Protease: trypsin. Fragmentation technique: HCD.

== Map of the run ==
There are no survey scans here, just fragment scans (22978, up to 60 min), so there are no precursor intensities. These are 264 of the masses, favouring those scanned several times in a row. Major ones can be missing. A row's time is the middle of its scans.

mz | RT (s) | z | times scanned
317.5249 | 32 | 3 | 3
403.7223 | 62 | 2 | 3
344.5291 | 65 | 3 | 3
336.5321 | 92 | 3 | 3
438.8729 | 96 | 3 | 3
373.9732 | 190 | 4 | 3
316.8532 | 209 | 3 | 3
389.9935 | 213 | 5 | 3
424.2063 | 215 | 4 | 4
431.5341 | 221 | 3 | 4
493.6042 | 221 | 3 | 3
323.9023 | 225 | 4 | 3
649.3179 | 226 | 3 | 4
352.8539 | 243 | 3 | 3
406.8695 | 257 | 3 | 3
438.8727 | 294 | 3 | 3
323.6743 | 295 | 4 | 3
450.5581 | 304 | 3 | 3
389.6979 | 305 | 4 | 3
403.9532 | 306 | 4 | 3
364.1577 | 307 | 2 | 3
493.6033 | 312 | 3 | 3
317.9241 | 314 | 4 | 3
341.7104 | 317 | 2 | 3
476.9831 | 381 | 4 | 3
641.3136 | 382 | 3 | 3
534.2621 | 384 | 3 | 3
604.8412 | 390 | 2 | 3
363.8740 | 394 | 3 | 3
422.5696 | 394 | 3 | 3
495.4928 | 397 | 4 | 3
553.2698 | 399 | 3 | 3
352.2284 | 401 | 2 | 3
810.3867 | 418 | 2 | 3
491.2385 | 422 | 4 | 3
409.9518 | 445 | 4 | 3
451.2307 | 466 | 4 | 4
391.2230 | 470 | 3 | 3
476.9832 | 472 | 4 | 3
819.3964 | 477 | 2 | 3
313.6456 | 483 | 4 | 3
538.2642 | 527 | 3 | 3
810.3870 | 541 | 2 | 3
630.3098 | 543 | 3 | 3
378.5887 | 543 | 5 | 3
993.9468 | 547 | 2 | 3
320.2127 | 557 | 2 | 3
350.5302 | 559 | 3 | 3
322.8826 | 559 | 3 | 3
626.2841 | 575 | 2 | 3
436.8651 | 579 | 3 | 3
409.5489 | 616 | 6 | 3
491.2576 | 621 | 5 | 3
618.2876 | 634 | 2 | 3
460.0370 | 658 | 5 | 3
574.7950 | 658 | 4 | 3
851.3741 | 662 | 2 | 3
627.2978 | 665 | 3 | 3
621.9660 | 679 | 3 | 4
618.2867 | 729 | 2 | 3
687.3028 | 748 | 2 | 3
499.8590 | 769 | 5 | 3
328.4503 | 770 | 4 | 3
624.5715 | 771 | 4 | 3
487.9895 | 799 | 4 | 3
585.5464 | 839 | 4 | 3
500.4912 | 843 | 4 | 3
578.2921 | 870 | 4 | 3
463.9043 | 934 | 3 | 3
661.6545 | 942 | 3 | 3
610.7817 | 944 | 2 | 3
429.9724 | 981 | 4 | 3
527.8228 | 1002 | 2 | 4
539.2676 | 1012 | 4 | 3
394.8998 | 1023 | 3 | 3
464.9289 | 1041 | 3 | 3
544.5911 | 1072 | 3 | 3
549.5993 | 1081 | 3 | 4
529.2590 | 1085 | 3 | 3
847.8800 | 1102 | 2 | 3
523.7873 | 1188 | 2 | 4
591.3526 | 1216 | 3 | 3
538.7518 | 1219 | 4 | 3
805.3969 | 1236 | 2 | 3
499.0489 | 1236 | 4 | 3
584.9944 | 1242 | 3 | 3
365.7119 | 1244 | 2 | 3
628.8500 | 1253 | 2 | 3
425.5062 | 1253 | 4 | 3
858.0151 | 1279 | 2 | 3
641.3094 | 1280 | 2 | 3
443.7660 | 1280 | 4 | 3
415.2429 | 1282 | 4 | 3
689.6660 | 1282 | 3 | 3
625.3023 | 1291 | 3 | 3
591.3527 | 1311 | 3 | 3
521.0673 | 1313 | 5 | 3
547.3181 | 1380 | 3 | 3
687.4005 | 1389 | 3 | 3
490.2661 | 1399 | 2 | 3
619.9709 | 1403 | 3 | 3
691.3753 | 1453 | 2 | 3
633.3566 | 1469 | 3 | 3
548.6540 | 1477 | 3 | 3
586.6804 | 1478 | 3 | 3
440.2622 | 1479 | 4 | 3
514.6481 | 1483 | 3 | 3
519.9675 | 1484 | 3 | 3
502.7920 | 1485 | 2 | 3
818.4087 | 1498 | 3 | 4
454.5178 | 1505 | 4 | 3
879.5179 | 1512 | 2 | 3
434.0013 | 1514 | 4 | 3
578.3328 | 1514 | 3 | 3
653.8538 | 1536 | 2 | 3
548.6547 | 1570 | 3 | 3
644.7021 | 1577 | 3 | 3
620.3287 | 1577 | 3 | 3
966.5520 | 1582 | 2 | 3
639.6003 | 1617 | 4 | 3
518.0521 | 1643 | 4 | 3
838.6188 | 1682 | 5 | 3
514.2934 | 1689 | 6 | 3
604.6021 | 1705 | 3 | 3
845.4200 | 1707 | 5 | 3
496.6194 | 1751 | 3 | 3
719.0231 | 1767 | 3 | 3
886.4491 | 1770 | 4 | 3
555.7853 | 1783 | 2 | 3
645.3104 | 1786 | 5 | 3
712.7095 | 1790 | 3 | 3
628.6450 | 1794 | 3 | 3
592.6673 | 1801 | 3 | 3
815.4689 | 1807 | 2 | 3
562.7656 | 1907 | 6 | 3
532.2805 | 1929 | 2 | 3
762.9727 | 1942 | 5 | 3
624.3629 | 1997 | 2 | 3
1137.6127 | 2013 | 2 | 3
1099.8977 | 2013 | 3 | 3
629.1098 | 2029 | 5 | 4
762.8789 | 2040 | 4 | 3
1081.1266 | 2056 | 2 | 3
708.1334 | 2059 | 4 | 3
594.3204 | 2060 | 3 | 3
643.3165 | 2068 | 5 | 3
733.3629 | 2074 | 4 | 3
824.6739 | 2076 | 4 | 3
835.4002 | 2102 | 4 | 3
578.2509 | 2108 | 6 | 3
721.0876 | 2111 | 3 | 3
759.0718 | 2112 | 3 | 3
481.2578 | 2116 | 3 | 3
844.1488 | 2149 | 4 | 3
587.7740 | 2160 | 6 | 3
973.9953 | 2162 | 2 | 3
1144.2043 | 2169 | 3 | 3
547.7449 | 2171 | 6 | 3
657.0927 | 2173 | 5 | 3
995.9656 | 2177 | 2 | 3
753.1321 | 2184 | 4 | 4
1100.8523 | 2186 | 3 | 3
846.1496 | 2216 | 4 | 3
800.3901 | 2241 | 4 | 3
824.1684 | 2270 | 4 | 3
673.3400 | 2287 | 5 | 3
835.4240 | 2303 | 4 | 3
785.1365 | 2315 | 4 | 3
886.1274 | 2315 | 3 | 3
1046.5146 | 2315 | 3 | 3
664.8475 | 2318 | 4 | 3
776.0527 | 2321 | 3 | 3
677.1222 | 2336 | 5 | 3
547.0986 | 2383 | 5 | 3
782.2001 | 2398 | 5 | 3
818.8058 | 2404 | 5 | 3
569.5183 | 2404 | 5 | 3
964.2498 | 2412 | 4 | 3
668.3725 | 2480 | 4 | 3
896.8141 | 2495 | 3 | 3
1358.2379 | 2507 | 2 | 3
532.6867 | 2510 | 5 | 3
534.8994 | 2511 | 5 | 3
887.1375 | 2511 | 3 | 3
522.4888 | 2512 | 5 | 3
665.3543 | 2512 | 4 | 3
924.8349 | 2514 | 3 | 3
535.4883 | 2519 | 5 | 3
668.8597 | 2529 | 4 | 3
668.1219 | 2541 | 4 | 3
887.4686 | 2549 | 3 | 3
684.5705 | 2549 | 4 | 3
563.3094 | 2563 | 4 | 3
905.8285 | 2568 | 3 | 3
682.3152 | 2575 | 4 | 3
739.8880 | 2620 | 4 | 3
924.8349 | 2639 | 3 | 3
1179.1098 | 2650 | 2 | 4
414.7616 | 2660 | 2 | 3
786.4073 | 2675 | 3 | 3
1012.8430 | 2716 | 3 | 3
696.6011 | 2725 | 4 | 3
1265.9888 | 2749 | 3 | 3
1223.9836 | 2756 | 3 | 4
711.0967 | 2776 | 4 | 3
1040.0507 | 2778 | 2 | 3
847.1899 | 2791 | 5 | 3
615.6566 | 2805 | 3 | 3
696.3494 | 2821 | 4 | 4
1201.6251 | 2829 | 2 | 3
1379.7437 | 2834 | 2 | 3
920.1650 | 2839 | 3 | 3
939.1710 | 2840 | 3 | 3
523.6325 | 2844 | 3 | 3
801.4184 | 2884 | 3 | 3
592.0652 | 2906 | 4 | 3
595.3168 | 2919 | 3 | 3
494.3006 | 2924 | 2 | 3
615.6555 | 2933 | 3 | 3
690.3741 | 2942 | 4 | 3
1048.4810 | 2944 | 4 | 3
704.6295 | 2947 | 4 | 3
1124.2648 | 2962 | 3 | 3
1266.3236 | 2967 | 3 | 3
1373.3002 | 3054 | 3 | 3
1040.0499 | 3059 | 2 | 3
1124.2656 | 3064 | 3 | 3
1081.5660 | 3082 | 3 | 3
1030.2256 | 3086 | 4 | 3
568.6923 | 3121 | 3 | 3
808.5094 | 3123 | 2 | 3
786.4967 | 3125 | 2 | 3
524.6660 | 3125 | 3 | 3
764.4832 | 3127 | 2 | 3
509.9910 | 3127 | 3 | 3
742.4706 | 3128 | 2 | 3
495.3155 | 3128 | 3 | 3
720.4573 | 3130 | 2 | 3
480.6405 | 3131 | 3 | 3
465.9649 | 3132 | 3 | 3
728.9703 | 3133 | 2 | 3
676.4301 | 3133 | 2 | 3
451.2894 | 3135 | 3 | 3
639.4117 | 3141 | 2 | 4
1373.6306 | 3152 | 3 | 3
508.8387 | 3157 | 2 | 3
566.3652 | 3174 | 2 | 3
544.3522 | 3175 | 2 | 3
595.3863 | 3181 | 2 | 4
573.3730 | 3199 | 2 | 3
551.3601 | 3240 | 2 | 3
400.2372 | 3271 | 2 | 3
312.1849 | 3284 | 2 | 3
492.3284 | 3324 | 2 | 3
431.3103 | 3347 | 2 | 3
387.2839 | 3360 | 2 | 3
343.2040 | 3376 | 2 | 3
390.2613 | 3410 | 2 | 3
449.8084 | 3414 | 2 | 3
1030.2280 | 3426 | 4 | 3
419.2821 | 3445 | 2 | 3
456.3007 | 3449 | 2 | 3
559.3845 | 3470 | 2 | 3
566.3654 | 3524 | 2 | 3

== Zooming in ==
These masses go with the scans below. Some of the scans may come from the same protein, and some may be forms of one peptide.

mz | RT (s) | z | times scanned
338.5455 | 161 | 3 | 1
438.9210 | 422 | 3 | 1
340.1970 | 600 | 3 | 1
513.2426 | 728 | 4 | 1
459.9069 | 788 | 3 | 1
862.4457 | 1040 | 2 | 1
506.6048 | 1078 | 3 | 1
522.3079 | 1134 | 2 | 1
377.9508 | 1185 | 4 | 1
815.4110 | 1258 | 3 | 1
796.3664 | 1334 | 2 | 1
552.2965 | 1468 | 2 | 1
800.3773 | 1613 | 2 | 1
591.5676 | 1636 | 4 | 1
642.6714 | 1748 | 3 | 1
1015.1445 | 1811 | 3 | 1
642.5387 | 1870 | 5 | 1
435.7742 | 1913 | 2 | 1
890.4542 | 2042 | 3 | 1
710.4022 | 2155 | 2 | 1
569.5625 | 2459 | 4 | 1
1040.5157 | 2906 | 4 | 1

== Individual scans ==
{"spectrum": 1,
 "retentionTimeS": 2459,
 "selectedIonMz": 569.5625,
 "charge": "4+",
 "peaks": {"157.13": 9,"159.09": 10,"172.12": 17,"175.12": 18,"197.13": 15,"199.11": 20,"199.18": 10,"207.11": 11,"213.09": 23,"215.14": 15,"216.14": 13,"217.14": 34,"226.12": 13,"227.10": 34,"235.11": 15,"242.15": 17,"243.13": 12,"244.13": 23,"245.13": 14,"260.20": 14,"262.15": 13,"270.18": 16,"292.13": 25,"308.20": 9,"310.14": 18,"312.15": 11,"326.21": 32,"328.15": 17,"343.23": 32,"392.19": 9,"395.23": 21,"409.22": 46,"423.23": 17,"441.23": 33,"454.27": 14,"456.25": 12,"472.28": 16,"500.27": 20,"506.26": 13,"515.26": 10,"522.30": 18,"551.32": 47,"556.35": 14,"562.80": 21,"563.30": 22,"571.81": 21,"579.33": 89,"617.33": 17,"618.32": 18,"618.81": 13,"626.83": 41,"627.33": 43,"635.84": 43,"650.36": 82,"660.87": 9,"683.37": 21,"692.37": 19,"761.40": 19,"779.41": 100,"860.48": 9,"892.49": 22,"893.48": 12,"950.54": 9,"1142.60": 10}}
Match: QAKKDLSEELQILEAGLFSR
P(correct): 99%
Peaks accounted for:
mz,ion
175.12,y1
207.11,FS-CO internal
215.14,EL-CO internal
216.14,KD-CO internal
235.11,FS internal
242.15,LQ internal
243.13,EL internal
244.13,KD internal
262.15,y2
392.19,y3-NH3
409.22,y3
506.26,b9-H2O²⁺
515.26,b9²⁺
522.30,y4
562.80,b10-H2O²⁺
563.30,b10-H2O²⁺ 13C
571.81,b10²⁺
579.33,y5
626.83,b11-H2O²⁺
627.33,b11-NH3²⁺
635.84,b11²⁺
650.36,y6
683.37,b12-H2O²⁺
692.37,b12²⁺
761.40,y7-H2O
779.41,y7
892.49,y8
1142.60,b10

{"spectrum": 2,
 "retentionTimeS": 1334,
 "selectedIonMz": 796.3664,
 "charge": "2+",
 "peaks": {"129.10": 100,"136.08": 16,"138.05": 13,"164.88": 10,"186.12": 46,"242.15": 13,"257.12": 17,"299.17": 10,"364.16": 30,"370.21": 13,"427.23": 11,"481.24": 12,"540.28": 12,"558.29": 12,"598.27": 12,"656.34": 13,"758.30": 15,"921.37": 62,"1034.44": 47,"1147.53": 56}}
Match: DGSGKLLYC[Carbamidomethyl]SFC[Carbamidomethyl]GK
P(correct): 90%
Peaks accounted for:
mz,ion
129.10,y1-H2O
136.08,immonium Y
186.12,y2-H2O
364.16,y3
540.28,b6-H2O
558.29,b6
598.27,y5
758.30,y6
921.37,y7
1034.44,y8
1147.53,y9

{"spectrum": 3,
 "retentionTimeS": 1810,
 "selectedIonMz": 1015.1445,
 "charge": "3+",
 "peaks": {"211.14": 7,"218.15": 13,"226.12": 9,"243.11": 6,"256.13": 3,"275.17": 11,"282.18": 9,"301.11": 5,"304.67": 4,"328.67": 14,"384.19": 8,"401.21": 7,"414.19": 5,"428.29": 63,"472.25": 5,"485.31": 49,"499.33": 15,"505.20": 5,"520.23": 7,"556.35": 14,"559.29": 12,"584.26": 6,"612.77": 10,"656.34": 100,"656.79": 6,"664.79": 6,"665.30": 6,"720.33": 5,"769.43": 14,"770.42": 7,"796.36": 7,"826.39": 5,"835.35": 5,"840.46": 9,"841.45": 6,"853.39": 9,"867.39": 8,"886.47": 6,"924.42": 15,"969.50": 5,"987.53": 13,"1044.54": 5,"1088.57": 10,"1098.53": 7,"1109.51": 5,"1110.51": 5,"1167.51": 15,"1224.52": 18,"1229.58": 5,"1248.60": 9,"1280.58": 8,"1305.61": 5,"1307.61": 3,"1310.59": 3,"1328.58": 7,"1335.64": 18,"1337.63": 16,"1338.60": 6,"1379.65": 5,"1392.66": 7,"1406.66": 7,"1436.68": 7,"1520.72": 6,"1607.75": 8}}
Match: GANFDK[Carbamidomethyl]YAGQDIVSNASC[Carbamidomethyl]TTNC[Carbamidomethyl]LAPLAK
P(correct): 40%
Could also be: GANFDKYAGQD[Carbamidomethyl]IVSNASC[Carbamidomethyl]TTNC[Carbamidomethyl]LAPLAK 20%; something else 40%
The fragments leave the site open.
Fragments explained for the leading candidate:
mz,ion
218.15,y2
243.11,b3
282.18,LAP internal
301.11,GQD internal
414.19,GQDI internal
428.29,y4
499.33,y5
505.20,b5
612.77,b11²⁺
853.39,b7
886.47,y8
924.42,b8
987.53,y9
1088.57,y10
1109.51,b10
1110.51,b10 13C
1224.52,b11
1248.60,y11
1335.64,y12
1337.63,b12
1392.66,y25-NH3²⁺
1406.66,y13
1436.68,b13
1520.72,y14
1607.75,y15

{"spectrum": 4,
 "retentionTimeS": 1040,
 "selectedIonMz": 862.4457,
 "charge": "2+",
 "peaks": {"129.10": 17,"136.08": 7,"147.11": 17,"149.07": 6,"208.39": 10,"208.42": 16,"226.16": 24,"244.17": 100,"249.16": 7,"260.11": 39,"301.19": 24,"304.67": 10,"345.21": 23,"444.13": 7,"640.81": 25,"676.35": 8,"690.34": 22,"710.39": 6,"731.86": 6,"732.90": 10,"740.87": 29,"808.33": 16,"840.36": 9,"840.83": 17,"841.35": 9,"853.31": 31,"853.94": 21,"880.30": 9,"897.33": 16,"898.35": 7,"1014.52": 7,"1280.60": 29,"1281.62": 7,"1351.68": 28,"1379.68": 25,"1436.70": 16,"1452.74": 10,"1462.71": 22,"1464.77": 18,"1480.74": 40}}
Match: MQLNEELRHEVTPK
P(correct): 99%
Peaks accounted for:
mz,ion
129.10,y1-H2O
147.11,y1
226.16,y2-H2O
244.17,y2
260.11,b2
345.21,y3
640.81,b10²⁺
676.35,y11²⁺
690.34,b11²⁺
710.39,y6
731.86,b12-H2O²⁺
732.90,y12²⁺
740.87,b12²⁺
853.94,precursor-NH3²⁺
1280.60,b10
1351.68,y11
1379.68,b11
1452.74,a12
1462.71,b12-H2O
1464.77,y12
1480.74,b12

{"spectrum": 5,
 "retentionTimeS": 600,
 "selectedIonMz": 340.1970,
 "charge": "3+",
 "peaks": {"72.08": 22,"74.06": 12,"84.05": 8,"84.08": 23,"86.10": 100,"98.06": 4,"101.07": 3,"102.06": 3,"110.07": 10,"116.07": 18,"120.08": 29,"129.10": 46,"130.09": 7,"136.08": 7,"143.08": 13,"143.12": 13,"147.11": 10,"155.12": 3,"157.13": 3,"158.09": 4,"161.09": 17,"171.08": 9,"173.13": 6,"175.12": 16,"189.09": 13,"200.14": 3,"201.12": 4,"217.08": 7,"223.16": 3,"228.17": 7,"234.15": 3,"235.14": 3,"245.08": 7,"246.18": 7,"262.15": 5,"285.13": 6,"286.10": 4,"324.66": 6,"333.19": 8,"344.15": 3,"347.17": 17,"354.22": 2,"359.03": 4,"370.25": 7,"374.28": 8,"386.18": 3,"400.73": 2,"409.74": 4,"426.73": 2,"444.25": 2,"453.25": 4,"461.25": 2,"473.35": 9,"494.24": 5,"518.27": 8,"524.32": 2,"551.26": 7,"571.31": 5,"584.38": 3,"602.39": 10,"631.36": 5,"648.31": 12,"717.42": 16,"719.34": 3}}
Match: LSTDEVKVK
P(correct): 99%
Peaks accounted for:
mz,ion
72.08,immonium V
74.06,y1²⁺
84.05,immonium E-H2O
84.08,immonium K-NH3
86.10,immonium L/I
102.06,immonium E
129.10,y1-H2O
130.09,y1-NH3
147.11,y1
173.13,a2
201.12,b2
228.17,y2-H2O
246.18,y2
344.15,DEV internal
374.28,y3
400.73,y7-H2O²⁺
409.74,y7²⁺
444.25,y8-H2O²⁺
453.25,y8²⁺
473.35,y4
584.38,y5-H2O
602.39,y5
717.42,y6

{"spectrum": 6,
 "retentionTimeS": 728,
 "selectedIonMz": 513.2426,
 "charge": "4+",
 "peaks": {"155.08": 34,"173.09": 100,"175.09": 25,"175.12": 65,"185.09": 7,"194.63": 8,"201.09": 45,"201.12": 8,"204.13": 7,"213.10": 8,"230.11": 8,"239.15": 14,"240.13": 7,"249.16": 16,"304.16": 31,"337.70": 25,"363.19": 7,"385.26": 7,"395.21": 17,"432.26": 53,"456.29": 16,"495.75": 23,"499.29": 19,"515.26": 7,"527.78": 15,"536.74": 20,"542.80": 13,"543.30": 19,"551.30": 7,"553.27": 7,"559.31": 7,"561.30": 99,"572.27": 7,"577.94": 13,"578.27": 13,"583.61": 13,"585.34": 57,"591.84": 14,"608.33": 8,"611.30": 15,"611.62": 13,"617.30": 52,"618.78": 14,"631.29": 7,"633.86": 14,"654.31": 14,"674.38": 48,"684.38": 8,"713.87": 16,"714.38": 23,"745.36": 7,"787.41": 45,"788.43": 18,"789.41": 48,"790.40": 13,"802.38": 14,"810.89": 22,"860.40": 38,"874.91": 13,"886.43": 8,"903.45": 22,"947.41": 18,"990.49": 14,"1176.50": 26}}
Match: AETQERVMDSNDLEKER
P(correct): 99%
Peaks accounted for:
mz,ion
173.09,a2
175.12,y1
201.09,b2
230.11,TQ internal
304.16,y2
337.70,y5²⁺
395.21,y6²⁺
432.26,y3
495.75,y8²⁺
515.26,TQER internal
543.30,y4-H2O
553.27,y9²⁺
561.30,y4
583.61,y14³⁺
617.30,y15³⁺
618.78,y10²⁺
674.38,y5
789.41,y6
802.38,y13-NH3²⁺
810.89,y13²⁺
874.91,y14²⁺
886.43,y7-NH3
903.45,y7
990.49,y8

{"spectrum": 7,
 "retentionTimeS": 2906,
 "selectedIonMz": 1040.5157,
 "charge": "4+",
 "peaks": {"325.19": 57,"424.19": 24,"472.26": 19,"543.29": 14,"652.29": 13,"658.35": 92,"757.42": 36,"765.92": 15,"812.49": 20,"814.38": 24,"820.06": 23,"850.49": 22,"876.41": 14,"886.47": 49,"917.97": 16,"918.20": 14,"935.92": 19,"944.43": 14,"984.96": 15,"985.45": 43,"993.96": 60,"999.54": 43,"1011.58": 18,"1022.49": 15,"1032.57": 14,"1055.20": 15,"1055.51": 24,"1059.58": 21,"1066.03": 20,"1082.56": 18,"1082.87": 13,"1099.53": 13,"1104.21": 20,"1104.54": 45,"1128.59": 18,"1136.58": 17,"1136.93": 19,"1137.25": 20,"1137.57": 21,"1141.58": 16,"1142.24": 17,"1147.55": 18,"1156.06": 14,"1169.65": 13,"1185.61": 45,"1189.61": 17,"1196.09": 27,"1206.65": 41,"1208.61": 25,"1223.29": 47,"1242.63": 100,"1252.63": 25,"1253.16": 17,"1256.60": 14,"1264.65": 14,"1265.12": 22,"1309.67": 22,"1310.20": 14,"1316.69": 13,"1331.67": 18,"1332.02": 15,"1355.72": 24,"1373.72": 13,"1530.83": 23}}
Match: QHPIFEREGNNLYC[Carbamidomethyl]EVPINFAMAALGGEIEVPTLDGR via the M+2 peak
P(correct): 90%
Peaks accounted for:
mz,ion
325.19,PIN internal
472.26,PINF internal
543.29,y5-H2O
658.35,y6
757.42,y7
820.06,b20³⁺
886.47,y8
935.92,b15-NH3²⁺
944.43,b15²⁺
984.96,b16-H2O²⁺
985.45,b16-NH3²⁺
993.96,b16²⁺
999.54,y9
1128.59,y10
1156.06,b19²⁺
1185.61,y11
1242.63,y12
1256.60,b21-NH3²⁺
1355.72,y13

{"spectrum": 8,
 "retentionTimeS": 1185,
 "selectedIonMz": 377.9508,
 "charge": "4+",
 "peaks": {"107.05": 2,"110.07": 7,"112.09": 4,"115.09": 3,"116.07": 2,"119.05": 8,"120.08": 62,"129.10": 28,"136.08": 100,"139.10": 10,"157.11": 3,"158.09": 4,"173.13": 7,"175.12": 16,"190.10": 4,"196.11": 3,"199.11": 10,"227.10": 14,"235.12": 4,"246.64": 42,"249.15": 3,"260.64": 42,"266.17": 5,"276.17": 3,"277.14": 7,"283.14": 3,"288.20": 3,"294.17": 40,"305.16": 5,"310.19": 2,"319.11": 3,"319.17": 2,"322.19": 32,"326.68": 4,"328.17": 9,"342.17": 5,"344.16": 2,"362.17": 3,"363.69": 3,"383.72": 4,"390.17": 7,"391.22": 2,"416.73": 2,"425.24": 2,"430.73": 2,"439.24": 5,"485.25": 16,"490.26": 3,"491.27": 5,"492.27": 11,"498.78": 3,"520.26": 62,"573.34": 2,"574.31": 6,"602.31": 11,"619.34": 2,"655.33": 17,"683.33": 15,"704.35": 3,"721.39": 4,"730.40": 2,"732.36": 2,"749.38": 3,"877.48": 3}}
Match: FKGYRPQFYFR
P(correct): 99%
Peaks accounted for:
mz,ion
112.09,immonium R-NH3
120.08,immonium F
136.08,immonium Y
157.11,y1-H2O
158.09,y1-NH3
175.12,y1
276.17,b2
305.16,y2-NH3
322.19,y2
326.68,b5²⁺
430.73,b7-NH3²⁺
439.24,b7²⁺
485.25,y3
877.48,b7

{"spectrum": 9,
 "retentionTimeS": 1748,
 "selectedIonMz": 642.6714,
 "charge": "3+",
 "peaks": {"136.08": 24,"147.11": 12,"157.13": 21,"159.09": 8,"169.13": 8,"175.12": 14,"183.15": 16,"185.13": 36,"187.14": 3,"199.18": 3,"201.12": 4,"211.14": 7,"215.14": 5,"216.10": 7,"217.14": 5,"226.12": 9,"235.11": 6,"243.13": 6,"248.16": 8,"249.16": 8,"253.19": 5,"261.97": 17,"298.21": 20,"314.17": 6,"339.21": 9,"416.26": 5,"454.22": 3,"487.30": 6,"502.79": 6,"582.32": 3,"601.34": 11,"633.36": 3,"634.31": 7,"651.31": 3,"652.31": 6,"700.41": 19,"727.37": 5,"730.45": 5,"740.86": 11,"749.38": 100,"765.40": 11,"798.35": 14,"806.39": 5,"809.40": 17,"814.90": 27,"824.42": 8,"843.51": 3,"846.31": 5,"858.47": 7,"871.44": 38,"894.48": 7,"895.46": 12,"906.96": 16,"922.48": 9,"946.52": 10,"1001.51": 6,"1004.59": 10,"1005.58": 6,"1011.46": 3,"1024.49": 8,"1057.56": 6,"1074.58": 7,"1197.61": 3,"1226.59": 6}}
Match: LALMPQRDWDVNAAAVR
P(correct): 99%
Peaks accounted for:
mz,ion
157.13,a2
159.09,immonium W
175.12,y1
185.13,b2
226.12,PQ internal
298.21,b3
416.26,y4
487.30,y5
601.34,y6
700.41,y7
740.86,y13-NH3²⁺
749.38,y13²⁺
798.35,PQRDWD internal
806.39,y14-NH3²⁺
814.90,y14²⁺
871.44,y15²⁺
906.96,y16²⁺
1001.51,y9
1226.59,b10

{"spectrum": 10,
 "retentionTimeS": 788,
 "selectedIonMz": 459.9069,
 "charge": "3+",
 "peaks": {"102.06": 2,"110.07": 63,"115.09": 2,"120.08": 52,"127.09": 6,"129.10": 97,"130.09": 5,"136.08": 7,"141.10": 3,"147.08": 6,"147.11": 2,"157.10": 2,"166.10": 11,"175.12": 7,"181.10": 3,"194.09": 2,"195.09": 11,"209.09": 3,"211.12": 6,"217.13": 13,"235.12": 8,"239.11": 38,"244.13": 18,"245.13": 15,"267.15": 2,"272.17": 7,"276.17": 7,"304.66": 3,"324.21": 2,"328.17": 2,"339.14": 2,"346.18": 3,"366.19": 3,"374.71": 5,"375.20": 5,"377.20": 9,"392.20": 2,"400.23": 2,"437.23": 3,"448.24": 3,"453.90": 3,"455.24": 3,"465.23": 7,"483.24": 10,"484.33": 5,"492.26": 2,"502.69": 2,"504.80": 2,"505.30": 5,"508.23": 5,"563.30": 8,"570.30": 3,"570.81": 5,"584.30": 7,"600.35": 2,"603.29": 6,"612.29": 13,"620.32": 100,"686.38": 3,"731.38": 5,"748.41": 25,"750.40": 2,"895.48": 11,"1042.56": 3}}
Match: HTPFFKGYRPQ
P(correct): 99%
Peaks accounted for:
mz,ion
110.07,immonium H
120.08,immonium F
136.08,immonium Y
147.08,y1
211.12,a2
217.13,PF-CO internal
239.11,b2
244.13,y2
245.13,PF internal
276.17,FK internal
328.17,TPF-H2O internal
346.18,TPF internal
374.71,y6²⁺
377.20,GYR internal
392.20,PFF internal
400.23,y3
453.90,precursor-H2O³⁺
455.24,a4
465.23,b4-H2O
483.24,b4
563.30,y4
570.30,y9²⁺
603.29,y5-NH3
612.29,b5-H2O
620.32,y5
731.38,y6-NH3
748.41,y6
895.48,y7

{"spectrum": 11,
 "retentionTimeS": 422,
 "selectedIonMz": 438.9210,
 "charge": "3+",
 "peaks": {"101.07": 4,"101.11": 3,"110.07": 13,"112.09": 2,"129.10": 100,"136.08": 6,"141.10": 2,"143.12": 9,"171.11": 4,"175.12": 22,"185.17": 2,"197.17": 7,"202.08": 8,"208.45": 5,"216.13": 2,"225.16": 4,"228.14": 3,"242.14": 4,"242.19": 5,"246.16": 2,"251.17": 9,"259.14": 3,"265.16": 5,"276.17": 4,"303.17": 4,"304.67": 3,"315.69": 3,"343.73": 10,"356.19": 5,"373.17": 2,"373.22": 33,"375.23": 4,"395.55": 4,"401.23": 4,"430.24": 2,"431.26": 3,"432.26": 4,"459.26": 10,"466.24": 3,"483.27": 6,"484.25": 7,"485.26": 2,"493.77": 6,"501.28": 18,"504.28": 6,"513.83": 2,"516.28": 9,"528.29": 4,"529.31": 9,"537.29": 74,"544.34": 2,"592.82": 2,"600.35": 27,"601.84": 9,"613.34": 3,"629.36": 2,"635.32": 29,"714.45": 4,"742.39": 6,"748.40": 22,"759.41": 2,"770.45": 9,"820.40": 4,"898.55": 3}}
Match: LKSNIEEVRAR
P(correct): 99%
Peaks accounted for:
mz,ion
101.11,immonium K
112.09,immonium R-NH3
175.12,y1
225.16,b2-NH3
242.19,b2
246.16,y2
251.17,y4²⁺
315.69,y5²⁺
401.23,y10³⁺
485.26,y8-NH3²⁺
493.77,y8²⁺
528.29,y9-H2O²⁺
537.29,y9²⁺
592.82,y10-NH3²⁺
613.34,y5-NH3
742.39,y6-NH3
759.41,y6

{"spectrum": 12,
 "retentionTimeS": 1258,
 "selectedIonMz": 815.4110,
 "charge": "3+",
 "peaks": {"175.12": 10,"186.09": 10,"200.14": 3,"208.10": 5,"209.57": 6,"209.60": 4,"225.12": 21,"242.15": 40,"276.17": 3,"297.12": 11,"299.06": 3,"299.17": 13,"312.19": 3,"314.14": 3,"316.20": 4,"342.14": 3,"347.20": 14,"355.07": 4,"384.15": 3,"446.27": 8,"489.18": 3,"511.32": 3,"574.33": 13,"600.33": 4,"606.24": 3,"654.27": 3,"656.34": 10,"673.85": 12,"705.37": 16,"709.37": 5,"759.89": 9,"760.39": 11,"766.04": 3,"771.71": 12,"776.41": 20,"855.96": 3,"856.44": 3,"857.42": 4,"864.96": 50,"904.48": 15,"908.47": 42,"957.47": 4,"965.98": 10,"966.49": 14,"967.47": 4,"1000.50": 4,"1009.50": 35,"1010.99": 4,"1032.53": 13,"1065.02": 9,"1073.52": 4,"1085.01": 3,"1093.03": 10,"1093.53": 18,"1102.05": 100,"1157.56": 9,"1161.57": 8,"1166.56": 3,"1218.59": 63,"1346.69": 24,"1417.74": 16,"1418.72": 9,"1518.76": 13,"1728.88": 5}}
Match: IQGQSDSPLTAKGEQQAMQVATR
P(correct): 99%
Peaks accounted for:
mz,ion
175.12,y1
186.09,QG internal
200.14,AK internal
225.12,b2-NH3
242.15,b2
276.17,y2
299.17,b3
312.19,PLT internal
314.14,QGQ internal
347.20,y3
446.27,y4
511.32,PLTAK internal
574.33,y5
673.85,y12²⁺
705.37,y6
709.37,y13²⁺
759.89,y14²⁺
760.39,y14²⁺ 13C
776.41,y7
855.96,y16-H2O²⁺
856.44,y16-NH3²⁺
864.96,y16²⁺
904.48,y8
908.47,y17²⁺
957.47,y18-NH3²⁺
965.98,y18²⁺
966.49,y18²⁺ 13C
1000.50,y19-H2O²⁺
1009.50,y19²⁺
1032.53,y9
1065.02,y20-NH3²⁺
1073.52,y20²⁺
1093.03,y21-H2O²⁺
1093.53,y21-NH3²⁺
1102.05,y21²⁺
1157.56,y22-NH3²⁺
1161.57,y10
1218.59,y11
1346.69,y12
1417.74,y13
1518.76,y14
1728.88,y16

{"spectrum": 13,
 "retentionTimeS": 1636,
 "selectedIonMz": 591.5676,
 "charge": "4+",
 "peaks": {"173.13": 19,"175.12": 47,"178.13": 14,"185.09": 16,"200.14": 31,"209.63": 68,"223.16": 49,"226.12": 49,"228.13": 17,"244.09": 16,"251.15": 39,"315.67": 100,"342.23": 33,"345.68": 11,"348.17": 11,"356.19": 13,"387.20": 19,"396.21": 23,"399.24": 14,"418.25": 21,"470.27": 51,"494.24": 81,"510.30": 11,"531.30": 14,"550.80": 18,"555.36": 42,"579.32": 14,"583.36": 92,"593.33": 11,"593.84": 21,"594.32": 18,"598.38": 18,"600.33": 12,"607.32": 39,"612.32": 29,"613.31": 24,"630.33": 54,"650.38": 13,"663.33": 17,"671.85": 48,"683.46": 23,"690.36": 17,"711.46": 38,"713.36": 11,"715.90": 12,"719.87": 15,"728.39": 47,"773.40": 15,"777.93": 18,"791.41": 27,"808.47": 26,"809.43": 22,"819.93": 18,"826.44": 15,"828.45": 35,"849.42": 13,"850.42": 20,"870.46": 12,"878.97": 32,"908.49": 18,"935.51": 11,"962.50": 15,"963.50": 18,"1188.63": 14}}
Match: HIDQITTVLNQLKNDPDSRR
P(correct): 99%
Peaks accounted for:
mz,ion
175.12,y1
200.14,LN-CO internal
209.63,y3²⁺
223.16,a2
228.13,LN internal
244.09,DQ internal
251.15,b2
315.67,y5²⁺
345.68,b6-H2O²⁺
348.17,b3-H2O
356.19,LNQ internal
396.21,b7-H2O²⁺
418.25,y3
494.24,b4
550.80,y9²⁺
579.32,a5
607.32,b5
612.32,y5-H2O
613.31,y5-NH3
630.33,y5
663.33,y11-NH3²⁺
671.85,y11²⁺
690.36,b6-H2O
719.87,y12-NH3²⁺
728.39,y12²⁺
777.93,y13²⁺
791.41,b7-H2O
819.93,y14-NH3²⁺
828.45,y14²⁺
870.46,y15-NH3²⁺
878.97,y15²⁺
908.49,b8
935.51,y16²⁺

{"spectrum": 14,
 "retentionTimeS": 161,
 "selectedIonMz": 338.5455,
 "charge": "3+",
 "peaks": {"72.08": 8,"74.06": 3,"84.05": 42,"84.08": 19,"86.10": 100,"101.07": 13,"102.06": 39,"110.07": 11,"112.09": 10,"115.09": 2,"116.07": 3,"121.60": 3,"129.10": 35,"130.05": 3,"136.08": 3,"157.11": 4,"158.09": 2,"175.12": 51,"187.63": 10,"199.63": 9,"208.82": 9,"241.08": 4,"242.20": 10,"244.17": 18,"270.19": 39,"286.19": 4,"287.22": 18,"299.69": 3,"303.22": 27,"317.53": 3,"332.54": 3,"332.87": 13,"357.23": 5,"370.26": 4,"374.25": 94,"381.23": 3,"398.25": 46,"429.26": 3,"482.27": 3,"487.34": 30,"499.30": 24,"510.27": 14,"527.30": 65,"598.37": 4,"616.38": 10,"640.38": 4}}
Match: RLQELAKR
P(correct): 99%
Peaks accounted for:
mz,ion
84.05,immonium E-H2O
84.08,immonium K-NH3
86.10,immonium L/I
101.07,immonium Q
102.06,immonium E
112.09,immonium R-NH3
157.11,y1-H2O
158.09,y1-NH3
175.12,y1
187.63,y3²⁺
199.63,b3²⁺
242.20,a2
244.17,y4²⁺
270.19,b2
286.19,y2-NH3
299.69,y5-H2O²⁺
303.22,y2
332.54,precursor-H2O³⁺
332.87,precursor-NH3³⁺
357.23,y3-NH3
370.26,a3
374.25,y3
381.23,b3-NH3
398.25,b3
429.26,y7²⁺
487.34,y4
499.30,a4
510.27,b4-NH3
527.30,b4
598.37,y5-H2O
616.38,y5
640.38,b5

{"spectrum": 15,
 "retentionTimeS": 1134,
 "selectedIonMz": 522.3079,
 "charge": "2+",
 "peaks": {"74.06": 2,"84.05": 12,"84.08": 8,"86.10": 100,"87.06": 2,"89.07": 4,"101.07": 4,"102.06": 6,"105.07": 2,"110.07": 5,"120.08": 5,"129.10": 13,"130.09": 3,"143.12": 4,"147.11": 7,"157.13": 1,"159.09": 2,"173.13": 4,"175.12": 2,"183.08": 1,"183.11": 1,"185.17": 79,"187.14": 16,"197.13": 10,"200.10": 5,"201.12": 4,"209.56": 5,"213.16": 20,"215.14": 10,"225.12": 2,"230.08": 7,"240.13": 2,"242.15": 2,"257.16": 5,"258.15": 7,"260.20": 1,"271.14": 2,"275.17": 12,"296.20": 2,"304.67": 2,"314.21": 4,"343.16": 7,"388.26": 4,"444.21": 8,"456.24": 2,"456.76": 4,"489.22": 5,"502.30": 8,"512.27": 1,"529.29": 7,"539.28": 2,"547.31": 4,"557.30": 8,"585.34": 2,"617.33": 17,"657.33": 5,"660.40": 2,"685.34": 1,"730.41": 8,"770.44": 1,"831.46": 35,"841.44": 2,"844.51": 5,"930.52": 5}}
Match: LVTIDNIQK
P(correct): 99%
Peaks accounted for:
mz,ion
74.06,immonium T
84.05,immonium Q-NH3
84.08,immonium K-NH3
86.10,immonium L/I
87.06,immonium N
101.07,immonium Q
129.10,y1-H2O
130.09,y1-NH3
147.11,y1
173.13,VT-CO internal
183.11,VT-H2O internal
185.17,a2
187.14,TI-CO internal
197.13,TI-H2O internal
201.12,VT internal
213.16,b2
215.14,TI internal
230.08,DN internal
242.15,IQ internal
257.16,y2-H2O
258.15,y2-NH3
275.17,y2
296.20,b3-H2O
314.21,b3
343.16,IDN internal
388.26,y3
444.21,TIDN internal
456.24,IDNI internal
456.76,y8-H2O²⁺
502.30,y4
617.33,y5
730.41,y6
831.46,y7
930.52,y8

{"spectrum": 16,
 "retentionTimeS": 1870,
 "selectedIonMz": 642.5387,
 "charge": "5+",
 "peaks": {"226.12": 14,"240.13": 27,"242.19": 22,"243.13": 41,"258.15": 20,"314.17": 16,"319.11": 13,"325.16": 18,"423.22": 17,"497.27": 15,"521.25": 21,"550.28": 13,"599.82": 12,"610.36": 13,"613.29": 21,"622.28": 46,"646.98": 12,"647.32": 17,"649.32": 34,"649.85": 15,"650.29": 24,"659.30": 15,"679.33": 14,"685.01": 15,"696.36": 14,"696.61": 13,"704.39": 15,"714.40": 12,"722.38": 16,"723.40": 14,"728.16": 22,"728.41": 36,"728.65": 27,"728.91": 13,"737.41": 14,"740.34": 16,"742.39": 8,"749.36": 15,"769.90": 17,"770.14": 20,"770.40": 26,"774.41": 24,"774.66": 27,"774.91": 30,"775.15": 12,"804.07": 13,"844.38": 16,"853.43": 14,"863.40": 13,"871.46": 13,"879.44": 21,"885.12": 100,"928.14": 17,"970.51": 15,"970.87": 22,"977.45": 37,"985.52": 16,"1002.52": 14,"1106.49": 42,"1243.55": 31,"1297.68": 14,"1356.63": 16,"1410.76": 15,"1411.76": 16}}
Match: IEALKPFGGIRIEDNVVIHENNVENMTR via the M+1 peak
P(correct): 90%
Peaks accounted for:
mz,ion
243.13,b2
314.17,b3
521.25,y4
622.28,y10²⁺
650.29,y5
749.36,y6
863.40,y7
885.12,y23³⁺
977.45,y8
1106.49,y9
1243.55,y10
1356.63,y11

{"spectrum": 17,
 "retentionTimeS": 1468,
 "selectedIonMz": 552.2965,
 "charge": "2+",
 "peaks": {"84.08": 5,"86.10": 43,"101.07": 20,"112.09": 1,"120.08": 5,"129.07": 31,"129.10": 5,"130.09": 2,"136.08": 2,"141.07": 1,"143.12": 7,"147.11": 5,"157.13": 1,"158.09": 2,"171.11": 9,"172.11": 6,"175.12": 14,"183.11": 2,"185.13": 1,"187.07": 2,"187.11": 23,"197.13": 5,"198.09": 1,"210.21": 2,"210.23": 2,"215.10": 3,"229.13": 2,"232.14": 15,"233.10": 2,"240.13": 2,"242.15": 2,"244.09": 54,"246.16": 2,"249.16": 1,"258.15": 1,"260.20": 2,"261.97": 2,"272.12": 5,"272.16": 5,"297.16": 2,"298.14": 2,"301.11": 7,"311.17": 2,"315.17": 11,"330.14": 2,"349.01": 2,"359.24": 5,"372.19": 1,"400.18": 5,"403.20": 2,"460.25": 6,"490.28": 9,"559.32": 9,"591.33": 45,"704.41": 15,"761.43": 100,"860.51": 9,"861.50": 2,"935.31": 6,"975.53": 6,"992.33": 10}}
Match: GADVGITMIAR
P(correct): 99%
Peaks accounted for:
mz,ion
86.10,immonium L/I
101.07,a2
112.09,immonium R-NH3
129.07,b2
143.12,GI-CO internal
157.13,IA-CO internal
158.09,y1-NH3
171.11,GI internal
175.12,y1
185.13,IA internal
187.07,AD internal
187.11,DV-CO internal
215.10,DV internal
229.13,y2-NH3
233.10,TM internal
244.09,b3
246.16,y2
272.12,DVG internal
272.16,GIT internal
359.24,y3
400.18,b5
403.20,GITM internal
490.28,y4
591.33,y5
704.41,y6
761.43,y7
860.51,y8
975.53,y9

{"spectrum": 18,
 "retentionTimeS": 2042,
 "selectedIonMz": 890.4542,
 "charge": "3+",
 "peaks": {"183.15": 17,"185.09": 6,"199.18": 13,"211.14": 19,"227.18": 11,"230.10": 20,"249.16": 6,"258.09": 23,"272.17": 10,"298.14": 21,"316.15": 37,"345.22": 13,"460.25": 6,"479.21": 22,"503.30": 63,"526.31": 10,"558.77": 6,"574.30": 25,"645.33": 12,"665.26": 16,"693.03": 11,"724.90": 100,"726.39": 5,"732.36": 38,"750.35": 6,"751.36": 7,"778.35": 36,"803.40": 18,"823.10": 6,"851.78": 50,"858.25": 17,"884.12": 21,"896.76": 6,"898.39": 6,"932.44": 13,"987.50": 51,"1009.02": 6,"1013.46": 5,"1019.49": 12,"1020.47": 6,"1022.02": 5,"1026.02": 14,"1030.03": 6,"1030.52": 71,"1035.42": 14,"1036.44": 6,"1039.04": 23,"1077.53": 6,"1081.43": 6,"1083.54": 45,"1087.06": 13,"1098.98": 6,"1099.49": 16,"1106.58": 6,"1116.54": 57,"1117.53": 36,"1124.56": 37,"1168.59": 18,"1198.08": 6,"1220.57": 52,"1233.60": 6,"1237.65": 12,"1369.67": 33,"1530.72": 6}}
Match: DSIYIPMERDGREYVLIDTAGVR via the M+1 peak
P(correct): 90%
Peaks accounted for:
mz,ion
183.15,IP-CO internal
199.18,LI-CO internal
211.14,IP internal
227.18,LI internal
298.14,b3-H2O
316.15,b3
479.21,b4
503.30,y5
574.30,b5-H2O
724.90,y13²⁺
851.78,y22³⁺
884.12,precursor-H2O³⁺
1026.02,b17²⁺
1030.03,y18-H2O²⁺
1030.52,y18-NH3²⁺
1039.04,y18²⁺
1083.54,b18²⁺
1087.06,y19-NH3²⁺
1168.59,y20-NH3²⁺
1198.08,b21²⁺
1220.57,b10

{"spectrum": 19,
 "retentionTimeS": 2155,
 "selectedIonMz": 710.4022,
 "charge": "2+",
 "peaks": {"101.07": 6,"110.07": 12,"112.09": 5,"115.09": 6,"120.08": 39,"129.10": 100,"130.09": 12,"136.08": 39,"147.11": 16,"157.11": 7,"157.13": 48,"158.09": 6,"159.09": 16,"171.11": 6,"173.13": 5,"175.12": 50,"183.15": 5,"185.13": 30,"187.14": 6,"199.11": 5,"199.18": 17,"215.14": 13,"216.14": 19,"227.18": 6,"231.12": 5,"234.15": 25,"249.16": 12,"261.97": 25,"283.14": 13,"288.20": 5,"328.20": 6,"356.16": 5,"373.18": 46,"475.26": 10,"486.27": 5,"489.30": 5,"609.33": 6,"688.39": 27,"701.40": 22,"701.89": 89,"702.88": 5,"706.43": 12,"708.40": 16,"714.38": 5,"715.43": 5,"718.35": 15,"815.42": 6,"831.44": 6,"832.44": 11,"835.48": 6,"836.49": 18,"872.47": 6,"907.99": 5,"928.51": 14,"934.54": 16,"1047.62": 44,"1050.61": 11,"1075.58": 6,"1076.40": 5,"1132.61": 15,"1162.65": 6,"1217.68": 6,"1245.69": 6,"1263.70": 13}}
Match: RTDIVETLFGIR
P(correct): 99%
Peaks accounted for:
mz,ion
112.09,immonium R-NH3
120.08,immonium F
157.11,y1-H2O
158.09,y1-NH3
171.11,GI internal
175.12,y1
187.14,TL-CO internal
215.14,TL internal
288.20,y2
328.20,y3-NH3
356.16,b3-NH3
373.18,b3
475.26,y4-NH3
486.27,b4
701.40,precursor-H2O²⁺
701.89,precursor-NH3²⁺
706.43,y6
714.38,b6
815.42,b7
835.48,y7
928.51,b8
934.54,y8
1047.62,y9
1075.58,b9
1132.61,b10
1162.65,y10
1245.69,b11
1263.70,y11

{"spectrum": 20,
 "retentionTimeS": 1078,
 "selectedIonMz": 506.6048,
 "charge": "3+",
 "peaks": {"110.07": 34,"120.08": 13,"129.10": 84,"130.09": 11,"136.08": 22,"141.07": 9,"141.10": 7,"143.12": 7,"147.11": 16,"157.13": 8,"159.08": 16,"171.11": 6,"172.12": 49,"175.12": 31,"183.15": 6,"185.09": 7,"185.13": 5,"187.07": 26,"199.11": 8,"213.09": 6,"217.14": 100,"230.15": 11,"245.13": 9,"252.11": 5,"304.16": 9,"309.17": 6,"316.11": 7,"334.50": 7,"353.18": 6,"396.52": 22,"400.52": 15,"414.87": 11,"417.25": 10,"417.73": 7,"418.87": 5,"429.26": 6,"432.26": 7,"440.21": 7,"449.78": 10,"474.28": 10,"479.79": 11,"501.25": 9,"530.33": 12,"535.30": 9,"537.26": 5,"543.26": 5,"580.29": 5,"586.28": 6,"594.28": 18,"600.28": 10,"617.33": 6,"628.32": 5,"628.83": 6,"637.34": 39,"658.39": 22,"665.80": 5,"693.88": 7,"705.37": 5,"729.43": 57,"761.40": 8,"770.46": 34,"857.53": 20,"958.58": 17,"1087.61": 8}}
Match: MIGEETKAQILER
P(correct): 99%
Peaks accounted for:
mz,ion
175.12,y1
217.14,a2
245.13,b2
304.16,y2
316.11,GEE internal
417.25,y3
429.26,y7²⁺
479.79,y8²⁺
530.33,y4
535.30,y9-H2O²⁺
628.83,y11-NH3²⁺
637.34,y11²⁺
658.39,y5
693.88,y12²⁺
729.43,y6
857.53,y7
958.58,y8
1087.61,y9

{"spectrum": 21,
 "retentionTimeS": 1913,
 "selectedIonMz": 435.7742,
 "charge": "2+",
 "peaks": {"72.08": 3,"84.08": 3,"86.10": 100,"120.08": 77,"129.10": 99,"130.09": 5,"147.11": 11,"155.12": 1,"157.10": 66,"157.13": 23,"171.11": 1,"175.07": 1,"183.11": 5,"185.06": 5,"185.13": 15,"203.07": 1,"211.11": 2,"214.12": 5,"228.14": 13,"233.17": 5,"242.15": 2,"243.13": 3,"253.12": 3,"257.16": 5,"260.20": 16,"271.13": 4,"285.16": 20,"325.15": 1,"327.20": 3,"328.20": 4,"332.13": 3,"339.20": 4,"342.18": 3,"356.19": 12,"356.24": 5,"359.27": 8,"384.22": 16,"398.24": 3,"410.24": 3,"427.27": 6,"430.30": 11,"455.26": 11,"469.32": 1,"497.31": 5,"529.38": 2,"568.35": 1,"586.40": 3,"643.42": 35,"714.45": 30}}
Match: [Carbamyl]-LAGGVAVIK
P(correct): 90%
Peaks accounted for:
mz,ion
72.08,immonium V
84.08,immonium K-NH3
86.10,immonium L/I
129.10,a1
130.09,y1-NH3
147.11,y1
157.10,b1
171.11,VA internal
214.12,GGV internal
228.14,b2
257.16,a3
260.20,y2
285.16,b3
327.20,GVAV internal
342.18,b4
359.27,y3
430.30,y4
586.40,y6
643.42,y7
714.45,y8

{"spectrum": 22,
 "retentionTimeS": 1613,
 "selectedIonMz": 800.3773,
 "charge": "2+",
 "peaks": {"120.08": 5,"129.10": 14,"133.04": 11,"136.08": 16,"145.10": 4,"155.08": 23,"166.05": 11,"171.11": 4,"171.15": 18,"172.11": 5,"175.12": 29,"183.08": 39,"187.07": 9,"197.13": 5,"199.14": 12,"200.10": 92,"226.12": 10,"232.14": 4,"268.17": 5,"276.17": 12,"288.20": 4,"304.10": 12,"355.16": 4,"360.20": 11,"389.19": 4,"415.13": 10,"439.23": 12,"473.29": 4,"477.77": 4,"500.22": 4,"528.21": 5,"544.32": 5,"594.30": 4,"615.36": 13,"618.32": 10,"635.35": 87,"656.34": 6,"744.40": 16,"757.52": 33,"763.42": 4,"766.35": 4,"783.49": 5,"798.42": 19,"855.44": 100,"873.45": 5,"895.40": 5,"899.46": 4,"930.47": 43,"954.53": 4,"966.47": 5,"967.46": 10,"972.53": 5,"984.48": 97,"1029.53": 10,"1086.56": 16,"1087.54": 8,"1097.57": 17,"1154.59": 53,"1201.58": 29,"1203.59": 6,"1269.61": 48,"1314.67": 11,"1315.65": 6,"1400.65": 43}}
Match: AQMDGLEGYPVYTR
P(correct): 99%
Peaks accounted for:
mz,ion
136.08,immonium Y
171.11,GL internal
172.11,a2
175.12,y1
183.08,b2-NH3
187.07,EG internal
197.13,PV internal
200.10,b2
276.17,y2
304.10,MDG internal
439.23,y3
618.32,y5-NH3
635.35,y5
798.42,y6
855.44,y7
966.47,y8-H2O
967.46,y8-NH3
984.48,y8
1097.57,y9
1154.59,y10
1269.61,y11
1400.65,y12
Probably mixed in: VVINKDTTTIIDGVGEEAAIQGR, charge 3, m/z 800.43; its peaks: b2 199.14, y2 232.14, y3 360.20, y4 473.29, y5 544.32, y6 615.36, y7 744.40, y8 873.45, y9 930.47, y10 1029.53, y11 1086.56, y13 1314.67

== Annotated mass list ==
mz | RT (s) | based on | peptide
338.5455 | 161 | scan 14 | RLQELAKR
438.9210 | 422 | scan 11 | LKSNIEEVRAR
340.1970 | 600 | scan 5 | LSTDEVKVK
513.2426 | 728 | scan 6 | AETQERVMDSNDLEKER
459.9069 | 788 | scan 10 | HTPFFKGYRPQ
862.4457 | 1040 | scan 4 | MQLNEELRHEVTPK
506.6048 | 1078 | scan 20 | MIGEETKAQILER
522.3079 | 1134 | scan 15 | LVTIDNIQK
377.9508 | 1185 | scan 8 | FKGYRPQFYFR
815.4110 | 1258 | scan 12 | IQGQSDSPLTAKGEQQAMQVATR
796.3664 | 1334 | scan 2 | DGSGKLLYC[Carbamidomethyl]SFC[Carbamidomethyl]GK
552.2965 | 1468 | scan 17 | GADVGITMIAR
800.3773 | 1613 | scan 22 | AQMDGLEGYPVYTR
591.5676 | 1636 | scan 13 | HIDQITTVLNQLKNDPDSRR
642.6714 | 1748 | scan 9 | LALMPQRDWDVNAAAVR
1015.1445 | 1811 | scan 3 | GANFDK[Carbamidomethyl]YAGQDIVSNASC[Carbamidomethyl]TTNC[Carbamidomethyl]LAPLAK (only a guess)
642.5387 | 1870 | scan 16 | IEALKPFGGIRIEDNVVIHENNVENMTR via the M+1 peak
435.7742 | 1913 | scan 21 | [Carbamyl]-LAGGVAVIK
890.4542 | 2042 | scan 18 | DSIYIPMERDGREYVLIDTAGVR via the M+1 peak
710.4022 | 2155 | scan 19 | RTDIVETLFGIR
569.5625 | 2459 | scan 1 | QAKKDLSEELQILEAGLFSR
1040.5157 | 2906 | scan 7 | QHPIFEREGNNLYC[Carbamidomethyl]EVPINFAMAALGGEIEVPTLDGR via the M+2 peak